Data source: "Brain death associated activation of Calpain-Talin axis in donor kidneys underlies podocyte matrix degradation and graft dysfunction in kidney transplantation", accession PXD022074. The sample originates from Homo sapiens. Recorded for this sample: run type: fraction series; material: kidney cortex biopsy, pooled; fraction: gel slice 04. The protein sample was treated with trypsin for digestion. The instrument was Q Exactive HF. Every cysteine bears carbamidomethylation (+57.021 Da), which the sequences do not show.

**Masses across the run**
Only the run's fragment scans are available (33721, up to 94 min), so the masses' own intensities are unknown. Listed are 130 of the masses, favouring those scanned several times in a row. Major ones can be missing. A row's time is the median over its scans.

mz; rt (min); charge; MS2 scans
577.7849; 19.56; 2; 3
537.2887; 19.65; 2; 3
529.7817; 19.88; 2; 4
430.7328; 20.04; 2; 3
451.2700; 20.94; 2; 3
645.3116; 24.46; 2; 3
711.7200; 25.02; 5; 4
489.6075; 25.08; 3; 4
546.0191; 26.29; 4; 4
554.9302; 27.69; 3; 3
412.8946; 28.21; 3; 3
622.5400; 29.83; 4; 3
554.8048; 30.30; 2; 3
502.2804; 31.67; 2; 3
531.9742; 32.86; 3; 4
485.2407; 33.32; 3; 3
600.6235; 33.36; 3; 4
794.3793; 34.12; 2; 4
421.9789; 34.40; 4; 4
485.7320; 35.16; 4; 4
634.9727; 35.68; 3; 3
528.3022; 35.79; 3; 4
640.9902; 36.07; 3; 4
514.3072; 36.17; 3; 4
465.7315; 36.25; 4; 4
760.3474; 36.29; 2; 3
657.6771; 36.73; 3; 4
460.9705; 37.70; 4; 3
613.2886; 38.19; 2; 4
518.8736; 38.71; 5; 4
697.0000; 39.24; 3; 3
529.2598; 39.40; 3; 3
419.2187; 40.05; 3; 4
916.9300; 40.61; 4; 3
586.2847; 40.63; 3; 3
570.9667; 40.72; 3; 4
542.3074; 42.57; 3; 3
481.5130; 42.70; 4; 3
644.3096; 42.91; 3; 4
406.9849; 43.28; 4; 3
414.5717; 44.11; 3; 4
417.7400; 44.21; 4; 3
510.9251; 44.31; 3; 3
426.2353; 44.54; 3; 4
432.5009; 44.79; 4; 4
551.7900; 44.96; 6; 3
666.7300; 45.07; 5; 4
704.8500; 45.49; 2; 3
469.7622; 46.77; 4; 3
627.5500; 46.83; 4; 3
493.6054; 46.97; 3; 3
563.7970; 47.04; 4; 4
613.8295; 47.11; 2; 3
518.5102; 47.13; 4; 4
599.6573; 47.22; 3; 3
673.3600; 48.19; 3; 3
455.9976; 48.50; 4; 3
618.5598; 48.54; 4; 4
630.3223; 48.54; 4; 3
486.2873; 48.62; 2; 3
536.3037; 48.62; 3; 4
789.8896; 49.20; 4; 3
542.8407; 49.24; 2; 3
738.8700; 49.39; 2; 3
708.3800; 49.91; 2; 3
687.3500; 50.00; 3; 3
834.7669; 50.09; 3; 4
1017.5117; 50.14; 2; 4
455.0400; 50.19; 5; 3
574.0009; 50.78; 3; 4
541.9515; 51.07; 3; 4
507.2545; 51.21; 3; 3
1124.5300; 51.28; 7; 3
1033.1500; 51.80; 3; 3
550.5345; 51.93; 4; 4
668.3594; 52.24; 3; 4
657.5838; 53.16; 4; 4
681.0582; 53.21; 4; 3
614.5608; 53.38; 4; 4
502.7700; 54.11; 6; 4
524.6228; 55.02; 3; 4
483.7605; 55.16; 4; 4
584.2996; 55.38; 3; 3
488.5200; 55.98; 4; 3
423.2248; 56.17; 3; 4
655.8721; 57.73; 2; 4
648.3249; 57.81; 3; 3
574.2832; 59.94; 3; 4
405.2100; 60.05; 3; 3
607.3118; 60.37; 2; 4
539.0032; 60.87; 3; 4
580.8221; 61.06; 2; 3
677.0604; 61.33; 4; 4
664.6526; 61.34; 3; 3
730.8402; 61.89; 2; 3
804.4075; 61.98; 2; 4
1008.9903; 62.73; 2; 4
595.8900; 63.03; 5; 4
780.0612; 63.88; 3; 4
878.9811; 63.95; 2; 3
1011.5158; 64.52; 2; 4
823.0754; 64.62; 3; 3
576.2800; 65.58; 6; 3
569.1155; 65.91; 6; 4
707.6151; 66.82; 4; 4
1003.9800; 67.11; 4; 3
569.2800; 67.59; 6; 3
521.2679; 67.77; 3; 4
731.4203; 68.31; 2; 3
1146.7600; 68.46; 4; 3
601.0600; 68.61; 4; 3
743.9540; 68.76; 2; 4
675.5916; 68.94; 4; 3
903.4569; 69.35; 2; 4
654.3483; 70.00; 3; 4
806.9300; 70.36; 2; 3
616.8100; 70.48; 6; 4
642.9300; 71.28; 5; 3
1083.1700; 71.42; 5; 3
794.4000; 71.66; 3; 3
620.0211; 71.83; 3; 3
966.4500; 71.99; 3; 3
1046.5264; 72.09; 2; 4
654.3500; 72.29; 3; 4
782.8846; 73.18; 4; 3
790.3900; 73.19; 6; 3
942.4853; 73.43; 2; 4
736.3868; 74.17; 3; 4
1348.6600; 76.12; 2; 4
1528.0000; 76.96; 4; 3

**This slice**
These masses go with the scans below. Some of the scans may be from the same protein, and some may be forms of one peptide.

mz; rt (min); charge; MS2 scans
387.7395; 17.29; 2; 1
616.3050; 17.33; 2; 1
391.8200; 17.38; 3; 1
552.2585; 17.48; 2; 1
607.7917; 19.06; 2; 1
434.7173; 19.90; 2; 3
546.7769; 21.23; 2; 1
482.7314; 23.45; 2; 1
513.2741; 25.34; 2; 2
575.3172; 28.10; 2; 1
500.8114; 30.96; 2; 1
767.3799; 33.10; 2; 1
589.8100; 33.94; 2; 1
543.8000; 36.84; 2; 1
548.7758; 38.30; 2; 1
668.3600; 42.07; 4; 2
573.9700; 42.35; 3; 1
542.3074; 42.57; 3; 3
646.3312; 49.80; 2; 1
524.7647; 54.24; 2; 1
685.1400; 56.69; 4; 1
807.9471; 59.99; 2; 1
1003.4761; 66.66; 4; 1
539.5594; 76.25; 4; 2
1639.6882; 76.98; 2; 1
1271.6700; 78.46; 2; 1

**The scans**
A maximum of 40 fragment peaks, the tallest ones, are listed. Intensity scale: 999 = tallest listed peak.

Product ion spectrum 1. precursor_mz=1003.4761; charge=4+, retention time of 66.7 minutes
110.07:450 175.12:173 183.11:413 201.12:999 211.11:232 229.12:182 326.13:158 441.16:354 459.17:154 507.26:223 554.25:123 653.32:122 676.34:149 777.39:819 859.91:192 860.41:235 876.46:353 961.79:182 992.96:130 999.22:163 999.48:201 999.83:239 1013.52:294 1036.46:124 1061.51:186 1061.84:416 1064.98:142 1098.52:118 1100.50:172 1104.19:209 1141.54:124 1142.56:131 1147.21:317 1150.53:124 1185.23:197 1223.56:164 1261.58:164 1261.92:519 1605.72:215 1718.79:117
Peak annotations:
| m/z | ion |
|---|---|
| 175.12 | y1 +R |
| 676.34 | y5 |
| 777.39 | y6 +T |
| 876.46 | y7 +V |
| 1013.52 | y8 +H |
| 507.26 | y8(2+) |
| 1142.56 | y9 +E |
| 653.32 | y10(2+) +Y |
| 1605.72 | y13 +GQD |
| 1718.79 | y14 +L |
| 859.91 | y14(2+) |
| 992.96 | y16(2+) +HE |
| 1036.46 | y17(2+) +S |
| 1064.98 | y18(2+) +G |
| 1100.50 | y19(2+) +A |
| 961.79 | y25(3+) |
| 999.48 | y26(3+) +I |
| 1061.51 | y27(3+) +W |
| 1104.19 | y28(3+) +Q |
| 1147.21 | y29(3+) +E |
| 1261.58 | y32(3+) +DDL |
| 229.12 | b2 +EV |
| 459.17 | b4 +DD |
| 1141.54 | y20-NH3(2+) |
| 211.11 | b2-H2O |
| 326.13 | b3-H2O |
| 441.16 | b4-H2O |
| 554.25 | b5-H2O |
| 1223.56 | b22-NH3(2+) |
| 201.12 | a2 |
| 999.22 | precursor-NH3(4+) |
| 110.07 | Imm-H |
| 860.41 | y14(2+) iso1 |
| 1061.84 | y27(3+) iso1 |
| 1261.92 | y32(3+) iso1 |
Best candidate: EVDDLEQWIAEREVVAGSHELGQDYEHVTMLQER, confident
Source protein: Spectrin beta chain, non-erythrocytic 1 (SPTBN1, Q01082)

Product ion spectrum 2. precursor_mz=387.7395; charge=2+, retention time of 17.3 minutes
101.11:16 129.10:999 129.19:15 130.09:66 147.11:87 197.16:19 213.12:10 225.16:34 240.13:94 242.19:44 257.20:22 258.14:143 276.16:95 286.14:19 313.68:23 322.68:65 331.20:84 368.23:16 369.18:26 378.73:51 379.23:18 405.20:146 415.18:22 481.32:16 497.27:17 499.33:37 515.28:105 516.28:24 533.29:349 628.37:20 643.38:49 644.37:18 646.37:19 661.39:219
Peak annotations:
| m/z | ion |
|---|---|
| 147.11 | y1 +K |
| 276.16 | y2 +E |
| 533.29 | y5 +SGL |
| 661.39 | y6 +K |
| 331.20 | y6(2+) |
| 242.19 | b2 +IK |
| 499.33 | b5 +SGL |
| 628.37 | b6 +E |
| 129.10 | y1-H2O |
| 130.09 | y1-NH3 |
| 258.14 | y2-H2O |
| 515.28 | y5-H2O |
| 643.38 | y6-H2O |
| 644.37 | y6-NH3 |
| 322.68 | y6-NH3(2+) |
| 225.16 | b2-NH3 |
| 368.23 | b4-H2O |
| 481.32 | b5-H2O |
| 378.73 | precursor-H2O(2+) |
| 379.23 | precursor-NH3(2+) |
| 101.11 | Imm-K |
Best candidate: IKSGLEK, tentative; LKGLSEK, doubtful
The fragments do not clearly separate these candidates.

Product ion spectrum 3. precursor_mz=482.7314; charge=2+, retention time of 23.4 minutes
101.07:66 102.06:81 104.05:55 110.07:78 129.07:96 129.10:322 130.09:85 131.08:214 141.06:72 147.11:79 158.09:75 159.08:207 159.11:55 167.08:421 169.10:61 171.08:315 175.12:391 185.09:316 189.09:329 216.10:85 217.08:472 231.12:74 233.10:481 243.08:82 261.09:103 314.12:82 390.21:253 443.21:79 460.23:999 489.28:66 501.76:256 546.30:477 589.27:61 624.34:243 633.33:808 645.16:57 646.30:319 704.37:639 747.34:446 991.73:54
Peak annotations:
| m/z | ion |
|---|---|
| 175.12 | y1 +R |
| 390.21 | y3 +NT |
| 489.28 | y4 +V |
| 546.30 | y5 +G |
| 633.33 | y6 +S |
| 704.37 | y7 +A |
| 261.09 | b2 +EM |
| 158.09 | y1-NH3 |
| 243.08 | b2-H2O |
| 314.12 | b3-H2O |
| 102.06 | a1 |
| 233.10 | a2 |
| 216.10 | int(ASG) |
| 104.05 | Imm-M |
Best candidate: EMASGVNTR, confident
Source protein: V-type proton ATPase 116 kDa subunit a 1 (ATP6V0A1, Q93050)

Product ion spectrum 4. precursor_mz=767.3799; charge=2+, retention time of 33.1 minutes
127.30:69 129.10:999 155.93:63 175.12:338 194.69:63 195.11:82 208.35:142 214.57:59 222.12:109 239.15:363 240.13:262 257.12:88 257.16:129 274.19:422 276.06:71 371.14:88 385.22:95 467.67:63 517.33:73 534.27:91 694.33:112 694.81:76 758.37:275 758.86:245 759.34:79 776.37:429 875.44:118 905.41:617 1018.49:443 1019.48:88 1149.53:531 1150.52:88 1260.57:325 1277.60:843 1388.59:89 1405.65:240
Peak annotations:
| m/z | ion |
|---|---|
| 175.12 | y1 +R |
| 274.19 | y2 +V |
| 534.27 | y4 +ME |
| 776.37 | y6 +NQ |
| 905.41 | y7 +E |
| 1018.49 | y8 +L |
| 1149.53 | y9 +M |
| 1277.60 | y10 +Q |
| 1405.65 | y11 +Q |
| 257.16 | b2 +KQ |
| 385.22 | b3 +Q |
| 758.37 | b6 +MLE |
| 1260.57 | b10 |
| 759.34 | y6-NH3 |
| 694.33 | y11-H2O(2+) |
| 694.81 | y11-NH3(2+) |
| 239.15 | b2-H2O |
| 240.13 | b2-NH3 |
| 758.86 | precursor-NH3(2+) |
| 257.12 | int(QQ) |
Best candidate: KQQMLENQMEVR, confident
Source protein: Spectrin beta chain, non-erythrocytic 1 (SPTBN1, Q01082)

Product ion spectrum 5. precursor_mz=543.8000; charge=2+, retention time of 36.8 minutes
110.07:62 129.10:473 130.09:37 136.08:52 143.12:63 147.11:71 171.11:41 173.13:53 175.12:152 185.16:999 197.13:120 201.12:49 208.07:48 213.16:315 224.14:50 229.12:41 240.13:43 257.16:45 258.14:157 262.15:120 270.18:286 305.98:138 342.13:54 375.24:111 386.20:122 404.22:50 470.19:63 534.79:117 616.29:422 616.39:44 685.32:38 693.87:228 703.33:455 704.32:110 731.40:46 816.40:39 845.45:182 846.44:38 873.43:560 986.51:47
Peak annotations:
| m/z | ion |
|---|---|
| 175.12 | y1 +R |
| 262.15 | y2 +S |
| 375.24 | y3 +I |
| 616.39 | y5 +QL |
| 731.40 | y6 +D |
| 845.45 | y7 +N |
| 224.14 | b2-H2O |
| 534.79 | precursor-H2O(2+) |
Best candidate: QLNDQLISR, fairly confident
Source protein: Trafficking protein particle complex subunit 8 (TRAPPC8, Q9Y2L5)
Another precursor seems to contribute: VLGISPDEQK (2+), giving y1 147.11, b2 213.16, b3 270.18, y3 404.22, y6 703.33, y8 873.43

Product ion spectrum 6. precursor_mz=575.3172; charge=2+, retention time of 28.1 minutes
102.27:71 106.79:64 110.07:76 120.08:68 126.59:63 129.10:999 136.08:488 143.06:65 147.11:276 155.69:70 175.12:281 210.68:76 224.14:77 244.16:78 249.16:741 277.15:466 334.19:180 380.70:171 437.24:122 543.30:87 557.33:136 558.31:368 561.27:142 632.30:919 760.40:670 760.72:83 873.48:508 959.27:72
Peak annotations:
| m/z | ion |
|---|---|
| 175.12 | y1 +R |
| 561.27 | y4 +EQE |
| 632.30 | y5 +A |
| 760.40 | y6 +K |
| 380.70 | y6(2+) |
| 873.48 | y7 +L |
| 437.24 | y7(2+) |
| 277.15 | b2 +LY |
| 249.16 | a2 |
| 136.08 | Imm-Y |
Best candidate: LYLKAEQER, confident
Source protein: Pre-mRNA-processing-splicing factor 8 (PRPF8, Q6P2Q9)

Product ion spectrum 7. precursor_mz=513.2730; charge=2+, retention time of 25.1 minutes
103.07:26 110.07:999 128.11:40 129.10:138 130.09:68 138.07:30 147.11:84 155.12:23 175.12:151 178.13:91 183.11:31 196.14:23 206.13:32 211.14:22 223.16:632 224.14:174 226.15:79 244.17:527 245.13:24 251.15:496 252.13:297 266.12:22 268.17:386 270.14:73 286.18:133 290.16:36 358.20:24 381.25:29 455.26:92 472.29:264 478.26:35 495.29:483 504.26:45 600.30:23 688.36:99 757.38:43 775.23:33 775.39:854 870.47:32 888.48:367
Peak annotations:
| m/z | ion |
|---|---|
| 175.12 | y1 +R |
| 472.29 | y4 +PLS |
| 688.36 | y6 +SE |
| 775.39 | y7 +S |
| 888.48 | y8 +L |
| 251.15 | b2 +HL |
| 245.13 | y2-NH3 |
| 358.20 | y3-NH3 |
| 455.26 | y4-NH3 |
| 757.38 | y7-H2O |
| 870.47 | y8-H2O |
| 223.16 | a2 |
| 504.26 | precursor-H2O(2+) |
| 211.14 | int(PL) |
| 110.07 | Imm-H |
Best candidate: HLSSEPLSR, confident
Source protein: NADH-ubiquinone oxidoreductase chain 4 (MT-ND4, P03905)

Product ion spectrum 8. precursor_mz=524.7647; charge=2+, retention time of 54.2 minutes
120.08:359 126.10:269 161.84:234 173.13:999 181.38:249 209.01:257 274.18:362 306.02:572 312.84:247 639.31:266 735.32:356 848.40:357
Peak annotations:
| m/z | ion |
|---|---|
| 274.18 | y2 +VR |
| 735.32 | y5 +CWD |
| 848.40 | y6 +L |
| 173.13 | a2 |
Best candidate: SLLCWDVR, fairly confident
Source protein: Telomerase protein component 1 (TEP1, Q99973)

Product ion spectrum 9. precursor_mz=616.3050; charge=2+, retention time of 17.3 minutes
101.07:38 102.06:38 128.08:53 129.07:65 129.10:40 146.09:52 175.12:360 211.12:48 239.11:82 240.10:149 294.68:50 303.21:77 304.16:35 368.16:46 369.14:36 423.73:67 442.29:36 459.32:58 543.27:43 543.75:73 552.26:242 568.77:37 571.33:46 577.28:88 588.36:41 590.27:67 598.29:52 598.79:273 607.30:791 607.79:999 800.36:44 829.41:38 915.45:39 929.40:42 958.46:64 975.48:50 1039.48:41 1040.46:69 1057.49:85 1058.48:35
Peak annotations:
| m/z | ion |
|---|---|
| 175.12 | y1 +R |
| 303.21 | y2 +K |
| 459.32 | y3 +R |
| 588.36 | y4 +E |
| 294.68 | y4(2+) |
| 423.73 | y6(2+) +EE |
| 975.48 | y7 +E |
| 929.40 | b7 |
| 1057.49 | b8 +K |
| 442.29 | y3-NH3 |
| 571.33 | y4-NH3 |
| 829.41 | y6-NH3 |
| 958.46 | y7-NH3 |
| 543.27 | y8-H2O(2+) |
| 239.11 | b2-H2O |
| 240.10 | b2-NH3 |
| 368.16 | b3-H2O |
| 369.14 | b3-NH3 |
| 1039.48 | b8-H2O |
| 1040.46 | b8-NH3 |
| 101.07 | a1 |
| 607.30 | precursor-H2O(2+) |
| 607.79 | precursor-NH3(2+) |
| 102.06 | Imm-E |
Best candidate: QQEEEERKR, confident
Source protein: Spectrin beta chain, non-erythrocytic 1 (SPTBN1, Q01082)

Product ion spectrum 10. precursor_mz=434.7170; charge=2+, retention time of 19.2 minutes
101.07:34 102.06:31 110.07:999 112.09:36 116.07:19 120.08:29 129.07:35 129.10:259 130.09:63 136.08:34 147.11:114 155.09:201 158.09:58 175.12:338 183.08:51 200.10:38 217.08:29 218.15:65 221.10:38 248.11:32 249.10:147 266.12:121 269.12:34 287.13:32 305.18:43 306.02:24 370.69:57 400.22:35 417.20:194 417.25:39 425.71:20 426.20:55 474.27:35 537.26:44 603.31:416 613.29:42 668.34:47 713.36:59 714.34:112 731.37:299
Peak annotations:
| m/z | ion |
|---|---|
| 175.12 | y1 +R |
| 417.25 | y3 +LE |
| 603.31 | y5 +GE |
| 731.37 | y6 +Q |
| 266.12 | b2 +HQ |
| 158.09 | y1-NH3 |
| 287.13 | y2-NH3 |
| 400.22 | y3-NH3 |
| 713.36 | y6-H2O |
| 714.34 | y6-NH3 |
| 248.11 | b2-H2O |
| 249.10 | b2-NH3 |
| 425.71 | precursor-H2O(2+) |
| 426.20 | precursor-NH3(2+) |
| 101.07 | Imm-Q |
| 102.06 | Imm-E |
| 110.07 | Imm-H |
| 112.09 | Imm-R-NH3 |
Best candidate: HQGELER, confident
Source protein: a variant or close relative of Myosin-10 (MYH10, P35580)

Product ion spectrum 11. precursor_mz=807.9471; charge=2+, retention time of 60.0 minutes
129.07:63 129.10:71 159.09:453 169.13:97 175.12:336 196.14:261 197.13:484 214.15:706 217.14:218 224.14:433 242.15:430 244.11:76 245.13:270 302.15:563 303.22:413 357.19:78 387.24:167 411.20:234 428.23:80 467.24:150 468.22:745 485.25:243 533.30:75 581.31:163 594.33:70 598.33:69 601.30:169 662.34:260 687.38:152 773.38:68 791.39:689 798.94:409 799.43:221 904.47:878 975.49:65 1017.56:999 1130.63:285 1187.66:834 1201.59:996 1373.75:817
Peak annotations:
| m/z | ion |
|---|---|
| 175.12 | y1 +R |
| 303.22 | y2 +K |
| 533.30 | y4 +TE |
| 662.34 | y5 +E |
| 791.39 | y6 +E |
| 904.47 | y7 +I |
| 1017.56 | y8 +L |
| 1130.63 | y9 +L |
| 1187.66 | y10 +G |
| 594.33 | y10(2+) |
| 1373.75 | y11 +W |
| 687.38 | y11(2+) |
| 242.15 | b2 +QL |
| 428.23 | b3 +W |
| 485.25 | b4 +G |
| 598.33 | b5 +L |
| 773.38 | y6-H2O |
| 224.14 | b2-H2O |
| 411.20 | b3-NH3 |
| 467.24 | b4-H2O |
| 468.22 | b4-NH3 |
| 581.31 | b5-NH3 |
| 214.15 | a2 |
| 798.94 | precursor-H2O(2+) |
| 799.43 | precursor-NH3(2+) |
| 244.11 | int(WG) |
| 357.19 | int(LWG) |
| 159.09 | Imm-W |
Best candidate: QLWGLLIEETEKR, confident
Source protein: Spectrin beta chain, non-erythrocytic 1 (SPTBN1, Q01082)

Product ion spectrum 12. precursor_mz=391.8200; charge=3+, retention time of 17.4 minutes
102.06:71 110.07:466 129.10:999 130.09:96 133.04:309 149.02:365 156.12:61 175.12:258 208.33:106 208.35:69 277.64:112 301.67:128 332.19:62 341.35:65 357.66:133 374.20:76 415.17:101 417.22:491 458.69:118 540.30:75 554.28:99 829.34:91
Peak annotations:
| m/z | ion |
|---|---|
| 175.12 | y1 +R |
| 417.22 | y4 +GQG |
| 554.28 | y5 +H |
| 277.64 | y5(2+) |
| 357.66 | y6(2+) +C |
| 829.34 | y7 +D |
| 415.17 | y7(2+) |
| 458.69 | y8(2+) +S |
| 133.04 | a1 |
| 110.07 | Imm-H |
Best candidate: CPSDCHGQGR, fairly confident
Source protein: Tenascin (TNC, P24821)

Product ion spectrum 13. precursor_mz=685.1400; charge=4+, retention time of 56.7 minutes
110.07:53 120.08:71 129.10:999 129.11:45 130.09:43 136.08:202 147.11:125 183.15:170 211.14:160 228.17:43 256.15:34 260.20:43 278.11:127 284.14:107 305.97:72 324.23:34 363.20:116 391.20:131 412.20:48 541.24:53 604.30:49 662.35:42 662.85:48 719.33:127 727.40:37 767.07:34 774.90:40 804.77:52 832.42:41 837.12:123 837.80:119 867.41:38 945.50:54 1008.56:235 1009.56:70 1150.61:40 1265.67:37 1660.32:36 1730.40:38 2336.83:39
Peak annotations: nothing assigned
Best candidate: unknown

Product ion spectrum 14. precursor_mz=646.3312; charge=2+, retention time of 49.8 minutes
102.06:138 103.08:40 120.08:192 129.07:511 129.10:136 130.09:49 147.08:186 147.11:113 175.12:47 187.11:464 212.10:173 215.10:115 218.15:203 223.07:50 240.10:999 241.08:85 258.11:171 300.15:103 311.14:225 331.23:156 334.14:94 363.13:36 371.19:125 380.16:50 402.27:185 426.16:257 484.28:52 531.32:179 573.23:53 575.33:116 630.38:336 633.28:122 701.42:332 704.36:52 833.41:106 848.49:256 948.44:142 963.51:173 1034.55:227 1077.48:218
Peak annotations:
| m/z | ion |
|---|---|
| 147.11 | y1 +K |
| 218.15 | y2 +A |
| 331.23 | y3 +L |
| 402.27 | y4 +A |
| 531.32 | y5 +E |
| 630.38 | y6 +V |
| 701.42 | y7 +A |
| 848.49 | y8 +F |
| 963.51 | y9 +D |
| 1034.55 | y10 +A |
| 258.11 | b2 +EQ |
| 129.10 | y1-H2O |
| 130.09 | y1-NH3 |
| 240.10 | b2-H2O |
| 241.08 | b2-NH3 |
| 311.14 | b3-H2O |
| 426.16 | b4-H2O |
| 573.23 | b5-H2O |
| 102.06 | a1 |
| 300.15 | int(AVE) |
| 334.14 | int(ADF) |
| 371.19 | int(AVEA) |
| 120.08 | Imm-F |
Best candidate: EQADFAVEALAK, confident
Source protein: Myosin-10 (MYH10, P35580) (or a close relative)

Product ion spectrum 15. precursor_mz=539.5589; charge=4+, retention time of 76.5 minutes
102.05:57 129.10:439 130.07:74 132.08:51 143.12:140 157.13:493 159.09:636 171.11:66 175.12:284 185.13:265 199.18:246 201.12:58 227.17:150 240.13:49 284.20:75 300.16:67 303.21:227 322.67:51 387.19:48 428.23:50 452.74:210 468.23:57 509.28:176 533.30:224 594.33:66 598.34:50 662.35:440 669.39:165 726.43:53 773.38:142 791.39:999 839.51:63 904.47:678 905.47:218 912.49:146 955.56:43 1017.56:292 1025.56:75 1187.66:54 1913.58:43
Relative to scan 11, this peptide measures about 540.33 Da heavier. Shared peaks include scan 11's y2, y4, y5, y6, y7, y8, y10 and y10(2+). Moved by the same mass: scan 11's b4 to 1025.56 (b9 here).
Peak annotations:
| m/z | ion |
|---|---|
| 175.12 | y1 +R |
| 303.21 | y2 +K |
| 533.30 | y4 +TE |
| 662.35 | y5 +E |
| 791.39 | y6 +E |
| 904.47 | y7 +I |
| 452.74 | y7(2+) |
| 1017.56 | y8 +L |
| 509.28 | y8(2+) |
| 1187.66 | y10 +GL |
| 594.33 | y10(2+) |
| 185.13 | b2 +LA |
| 300.16 | b3 +D |
| 669.39 | b6 +LKQ |
| 1025.56 | b9 +LWG |
| 322.67 | y5-H2O(2+) |
| 773.38 | y6-H2O |
| 387.19 | y6-H2O(2+) |
| 157.13 | a2 |
| 143.12 | int(GL-CO) |
| 171.11 | int(GL) |
| 199.18 | int(LL-CO) |
| 227.17 | int(LL) |
| 284.20 | int(GLL) |
| 102.05 | Imm-E |
| 159.09 | Imm-W |
Best candidate: LADLKQLWGLLIEETEKR, confident
Source protein: Spectrin beta chain, non-erythrocytic 1 (SPTBN1, Q01082)

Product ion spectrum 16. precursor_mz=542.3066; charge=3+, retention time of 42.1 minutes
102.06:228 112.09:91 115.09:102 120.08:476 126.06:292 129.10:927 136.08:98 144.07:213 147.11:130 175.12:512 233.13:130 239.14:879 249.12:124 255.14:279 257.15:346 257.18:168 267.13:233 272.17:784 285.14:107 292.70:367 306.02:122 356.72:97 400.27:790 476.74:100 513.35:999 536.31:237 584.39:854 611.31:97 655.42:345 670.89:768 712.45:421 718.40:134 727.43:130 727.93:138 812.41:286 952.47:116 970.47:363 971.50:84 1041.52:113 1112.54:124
Peak annotations:
| m/z | ion |
|---|---|
| 147.11 | y1 +K |
| 400.27 | y3 +PR |
| 513.35 | y4 +I |
| 257.18 | y4(2+) |
| 584.39 | y5 +A |
| 292.70 | y5(2+) |
| 712.45 | y6 +Q |
| 356.72 | y6(2+) |
| 1041.52 | b9 |
| 129.10 | y1-H2O |
| 536.31 | precursor-H2O(3+) |
| 102.06 | Imm-E |
| 112.09 | Imm-R-NH3 |
Best candidate: LDLSENQIQAIPRK, fairly confident
Source protein: Slit homolog 2 protein (SLIT2, O94813)

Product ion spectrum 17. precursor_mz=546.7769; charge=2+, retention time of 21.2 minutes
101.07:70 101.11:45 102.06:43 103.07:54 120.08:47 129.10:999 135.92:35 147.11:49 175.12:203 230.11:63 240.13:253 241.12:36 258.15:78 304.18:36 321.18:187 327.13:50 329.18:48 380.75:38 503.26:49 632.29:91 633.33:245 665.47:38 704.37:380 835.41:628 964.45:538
Against scan 3, the neutral mass is about 128.09 Da heavier. Shared peaks include that scan's y1, y6 and y7.
Peak annotations:
| m/z | ion |
|---|---|
| 175.12 | y1 +R |
| 633.33 | y6 |
| 704.37 | y7 +A |
| 835.41 | y8 +M |
| 964.45 | y9 +E |
| 258.15 | b2 +KE |
| 240.13 | b2-H2O |
| 241.12 | b2-NH3 |
| 101.11 | a1 |
| 102.06 | Imm-E |
Best candidate: KEMASGVNTR, confident
Source protein: V-type proton ATPase 116 kDa subunit a 1 (ATP6V0A1, Q93050)

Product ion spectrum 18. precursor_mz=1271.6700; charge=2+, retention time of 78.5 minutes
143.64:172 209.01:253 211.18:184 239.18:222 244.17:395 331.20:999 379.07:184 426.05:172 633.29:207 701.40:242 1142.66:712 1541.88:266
Peak annotations:
| m/z | ion |
|---|---|
| 244.17 | y2 +PK |
| 331.20 | y3 +S |
| 701.40 | y6 +AWL |
| 1142.66 | y11 |
Best candidate: ISSGSQGAQGQALDVAVSALAWLSPK with an M+1 precursor, tentative
Source protein: Telomerase protein component 1 (TEP1, Q99973), if the peptide is right

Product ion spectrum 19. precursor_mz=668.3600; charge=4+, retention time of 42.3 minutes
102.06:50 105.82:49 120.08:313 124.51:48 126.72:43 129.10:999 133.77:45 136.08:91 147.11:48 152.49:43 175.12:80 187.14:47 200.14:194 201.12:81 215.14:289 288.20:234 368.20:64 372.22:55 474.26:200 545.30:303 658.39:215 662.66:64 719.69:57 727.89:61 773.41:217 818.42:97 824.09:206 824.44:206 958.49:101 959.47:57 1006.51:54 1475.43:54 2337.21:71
Peak annotations: nothing assigned
Best candidate: unidentified

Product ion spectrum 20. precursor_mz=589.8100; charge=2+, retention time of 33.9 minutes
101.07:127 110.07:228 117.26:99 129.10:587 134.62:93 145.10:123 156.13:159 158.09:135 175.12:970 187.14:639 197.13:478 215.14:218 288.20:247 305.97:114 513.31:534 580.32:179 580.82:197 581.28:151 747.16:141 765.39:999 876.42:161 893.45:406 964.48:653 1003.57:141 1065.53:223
Peak annotations:
| m/z | ion |
|---|---|
| 175.12 | y1 +R |
| 288.20 | y2 +L |
| 580.32 | y4 +YE |
| 765.39 | y6 +GQ |
| 893.45 | y7 +Q |
| 964.48 | y8 +A |
| 1065.53 | y9 +T |
| 215.14 | b2 +IT |
| 158.09 | y1-NH3 |
| 876.42 | y7-NH3 |
| 197.13 | b2-H2O |
| 187.14 | a2 |
| 101.07 | Imm-Q |
Best candidate: ITAQGQYELR, confident
Source protein: Tenascin (TNC, P24821)

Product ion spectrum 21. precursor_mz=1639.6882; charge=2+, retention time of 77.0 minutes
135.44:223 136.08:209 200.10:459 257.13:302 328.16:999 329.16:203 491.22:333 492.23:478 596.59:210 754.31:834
Peak annotations:
| m/z | ion |
|---|---|
| 492.23 | y4 |
| 754.31 | y6 +MM |
| 200.10 | b2 +AQ |
| 328.16 | b3 +Q |
| 491.22 | b4 +Y |
| 257.13 | int(QQ) |
| 136.08 | Imm-Y |
Best candidate: AQQYYFDAAEAEAWMSEQELYMMSEEK, tentative
Source protein: Spectrin beta chain, non-erythrocytic 1 (SPTBN1, Q01082), if the peptide is right

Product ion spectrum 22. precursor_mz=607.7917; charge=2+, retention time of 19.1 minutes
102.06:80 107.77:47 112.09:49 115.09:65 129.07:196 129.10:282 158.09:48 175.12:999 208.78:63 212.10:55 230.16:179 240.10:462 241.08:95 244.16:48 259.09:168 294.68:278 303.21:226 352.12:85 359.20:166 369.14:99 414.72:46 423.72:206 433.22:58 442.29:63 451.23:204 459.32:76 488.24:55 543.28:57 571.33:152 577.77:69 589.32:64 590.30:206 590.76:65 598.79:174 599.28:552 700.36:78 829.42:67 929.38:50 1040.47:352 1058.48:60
Compared with scan 9, the neutral mass is about 17.03 Da lighter. Recurring here: scan 9's y1, y2, y3, y4(2+) and y6(2+). Moved by the same mass: that scan's b8 to 1040.47.
Peak annotations:
| m/z | ion |
|---|---|
| 175.12 | y1 +R |
| 303.21 | y2 +K |
| 459.32 | y3 +R |
| 294.68 | y4(2+) +E |
| 359.20 | y5(2+) +E |
| 423.72 | y6(2+) +E |
| 488.24 | y7(2+) +E |
| 240.10 | b2 +(-17.03)-QQ |
| 369.14 | b3 +E |
| 1040.47 | b8 |
| 158.09 | y1-NH3 |
| 442.29 | y3-NH3 |
| 571.33 | y4-NH3 |
| 829.42 | y6-NH3 |
| 414.72 | y6-H2O(2+) |
| 352.12 | b3-NH3 |
| 212.10 | a2 |
| 598.79 | precursor-H2O(2+) |
| 599.28 | precursor-NH3(2+) |
| 241.08 | int(EE-H2O) |
| 259.09 | int(EE) |
| 102.06 | Imm-E |
| 112.09 | Imm-R-NH3 |
Best candidate: (-17.03)-QQEEEERKR, confident
Source protein: Spectrin beta chain, non-erythrocytic 1 (SPTBN1, Q01082)

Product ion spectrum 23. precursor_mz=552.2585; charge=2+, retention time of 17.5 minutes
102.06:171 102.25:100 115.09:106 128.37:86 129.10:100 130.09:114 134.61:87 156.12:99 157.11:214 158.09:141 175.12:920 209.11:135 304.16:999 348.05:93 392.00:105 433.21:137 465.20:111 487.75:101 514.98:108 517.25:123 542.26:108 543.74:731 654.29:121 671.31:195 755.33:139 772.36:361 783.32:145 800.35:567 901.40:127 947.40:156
Peak annotations:
| m/z | ion |
|---|---|
| 175.12 | y1 +R |
| 304.16 | y2 +E |
| 433.21 | y3 +E |
| 947.40 | y7 |
| 542.26 | b4 |
| 671.31 | b5 +E |
| 800.35 | b6 +E |
| 465.20 | b7(2+) +E |
| 157.11 | y1-H2O |
| 158.09 | y1-NH3 |
| 654.29 | b5-NH3 |
| 783.32 | b6-NH3 |
| 543.74 | precursor-NH3(2+) |
| 102.06 | Imm-E |
Best candidate: RQQEEEER, confident
Source protein: Spectrin beta chain, non-erythrocytic 1 (SPTBN1, Q01082)

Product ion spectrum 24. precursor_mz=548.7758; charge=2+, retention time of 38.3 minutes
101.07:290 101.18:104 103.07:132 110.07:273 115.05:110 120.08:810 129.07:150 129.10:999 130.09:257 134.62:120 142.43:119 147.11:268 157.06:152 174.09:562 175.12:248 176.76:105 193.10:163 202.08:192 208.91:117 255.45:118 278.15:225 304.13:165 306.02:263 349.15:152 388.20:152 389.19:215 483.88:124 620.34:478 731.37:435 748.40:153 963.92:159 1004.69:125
Peak annotations:
| m/z | ion |
|---|---|
| 147.11 | y1 +K |
| 278.15 | y2 +M |
| 620.34 | y5 +TLQ |
| 748.40 | y6 +Q |
| 202.08 | b2 +NS |
| 349.15 | b3 +F |
| 129.10 | y1-H2O |
| 130.09 | y1-NH3 |
| 388.20 | y3-H2O |
| 389.19 | y3-NH3 |
| 731.37 | y6-NH3 |
| 174.09 | a2 |
| 101.07 | Imm-Q |
| 120.08 | Imm-F |
Best candidate: NSFQTLQMK, confident
Source protein: Diamine oxidase [copper-containing] (AOC1, P19801)

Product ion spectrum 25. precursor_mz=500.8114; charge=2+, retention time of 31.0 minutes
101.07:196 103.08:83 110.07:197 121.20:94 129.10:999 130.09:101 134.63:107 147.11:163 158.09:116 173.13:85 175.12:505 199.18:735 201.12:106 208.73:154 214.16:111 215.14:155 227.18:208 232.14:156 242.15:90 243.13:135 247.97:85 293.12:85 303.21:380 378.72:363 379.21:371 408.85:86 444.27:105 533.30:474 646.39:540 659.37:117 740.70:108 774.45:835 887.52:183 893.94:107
Peak annotations:
| m/z | ion |
|---|---|
| 175.12 | y1 +R |
| 303.21 | y2 +K |
| 533.30 | y4 +TE |
| 646.39 | y5 +L |
| 774.45 | y6 +Q |
| 887.52 | y7 +L |
| 444.27 | y7(2+) |
| 227.18 | b2 +LL |
| 158.09 | y1-NH3 |
| 378.72 | y6-H2O(2+) |
| 379.21 | y6-NH3(2+) |
| 199.18 | a2 |
| 214.16 | int(LQ-CO) |
| 215.14 | int(LT) |
| 242.15 | int(LQ) |
| 101.07 | Imm-Q |
Best candidate: LLQLTEKR, confident
Source protein: Spectrin beta chain, non-erythrocytic 1 (SPTBN1, Q01082)

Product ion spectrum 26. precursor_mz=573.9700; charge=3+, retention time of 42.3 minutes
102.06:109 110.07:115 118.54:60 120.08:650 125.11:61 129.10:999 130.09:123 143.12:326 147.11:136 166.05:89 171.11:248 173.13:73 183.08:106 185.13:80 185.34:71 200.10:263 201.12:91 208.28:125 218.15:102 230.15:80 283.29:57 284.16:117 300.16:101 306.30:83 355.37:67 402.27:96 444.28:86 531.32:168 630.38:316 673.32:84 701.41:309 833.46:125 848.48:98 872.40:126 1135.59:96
Compared with scan 14, the neutral mass is about 428.24 Da heavier. Recurring here: scan 14's y1, y2, y4, y5, y6, y7 and y8.
Peak annotations:
| m/z | ion |
|---|---|
| 147.11 | y1 +K |
| 218.15 | y2 +A |
| 402.27 | y4 +AL |
| 531.32 | y5 +E |
| 630.38 | y6 +V |
| 701.41 | y7 +A |
| 848.48 | y8 +F |
| 200.10 | b2 +AQ |
| 872.40 | b8 |
| 129.10 | y1-H2O |
| 130.09 | y1-NH3 |
| 201.12 | y2-NH3 |
| 183.08 | b2-NH3 |
| 143.12 | int(AV-CO) |
| 171.11 | int(AV) |
| 185.13 | int(AL) |
| 230.15 | int(TK) |
| 300.16 | int(AVE) |
| 102.06 | Imm-E |
| 120.08 | Imm-F |
Best candidate: AQTKEQADFAVEALAK, confident
Source protein: Myosin-10 (MYH10, P35580) (or a close relative)

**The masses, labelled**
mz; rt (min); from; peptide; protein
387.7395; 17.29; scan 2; IKSGLEK (uncertain); -
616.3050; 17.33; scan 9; QQEEEERKR; SPTBN1
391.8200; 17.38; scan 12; CPSDCHGQGR; TNC
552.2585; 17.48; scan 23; RQQEEEER; SPTBN1
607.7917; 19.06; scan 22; (-17.03)-QQEEEERKR; SPTBN1
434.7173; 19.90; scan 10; HQGELER; a variant or close relative of MYH10
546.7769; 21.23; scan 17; KEMASGVNTR; ATP6V0A1
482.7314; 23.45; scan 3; EMASGVNTR; ATP6V0A1
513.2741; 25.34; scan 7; HLSSEPLSR; MT-ND4
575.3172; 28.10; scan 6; LYLKAEQER; PRPF8
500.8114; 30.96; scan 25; LLQLTEKR; SPTBN1
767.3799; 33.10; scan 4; KQQMLENQMEVR; SPTBN1
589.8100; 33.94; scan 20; ITAQGQYELR; TNC
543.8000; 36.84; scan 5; QLNDQLISR; TRAPPC8
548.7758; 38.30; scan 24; NSFQTLQMK; AOC1
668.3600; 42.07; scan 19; unknown; -
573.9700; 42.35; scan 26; AQTKEQADFAVEALAK; MYH10 (or a close relative)
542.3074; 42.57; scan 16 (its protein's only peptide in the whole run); LDLSENQIQAIPRK; SLIT2 (rests on one peptide)
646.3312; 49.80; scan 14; EQADFAVEALAK; MYH10 (or a close relative)
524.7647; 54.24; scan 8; SLLCWDVR; TEP1
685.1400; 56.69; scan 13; unknown; -
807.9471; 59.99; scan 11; QLWGLLIEETEKR; SPTBN1
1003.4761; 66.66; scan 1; EVDDLEQWIAEREVVAGSHELGQDYEHVTMLQER; SPTBN1
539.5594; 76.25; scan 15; LADLKQLWGLLIEETEKR; SPTBN1
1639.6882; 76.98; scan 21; AQQYYFDAAEAEAWMSEQELYMMSEEK (uncertain); SPTBN1, if the peptide is right
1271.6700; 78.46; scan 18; ISSGSQGAQGQALDVAVSALAWLSPK with an M+1 precursor (uncertain); TEP1, if the peptide is right

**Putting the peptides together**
- Scans 1, 4, 9, 11, 15, 22, 23 and 25: 7 peptides of Spectrin beta chain, non-erythrocytic 1 (SPTBN1, Q01082). These scans cover residues 1421-1432, 1567-1584, 1706-1739, 1992-1999 and 2089-2098 of its 2364 residues. Scan 21 may belong here too.
- Scans 3 and 17: 2 peptides of V-type proton ATPase 116 kDa subunit a 1 (ATP6V0A1, Q93050). These scans cover residues 255-264 of its 837 residues.
- Scans 10, 14 and 26: 3 peptides of Myosin-10 (MYH10, P35580) or of its close relatives.
- Scans 12 and 20: 2 peptides of Tenascin (TNC, P24821). These scans cover residues 563-572 and 2064-2073 of its 2201 residues.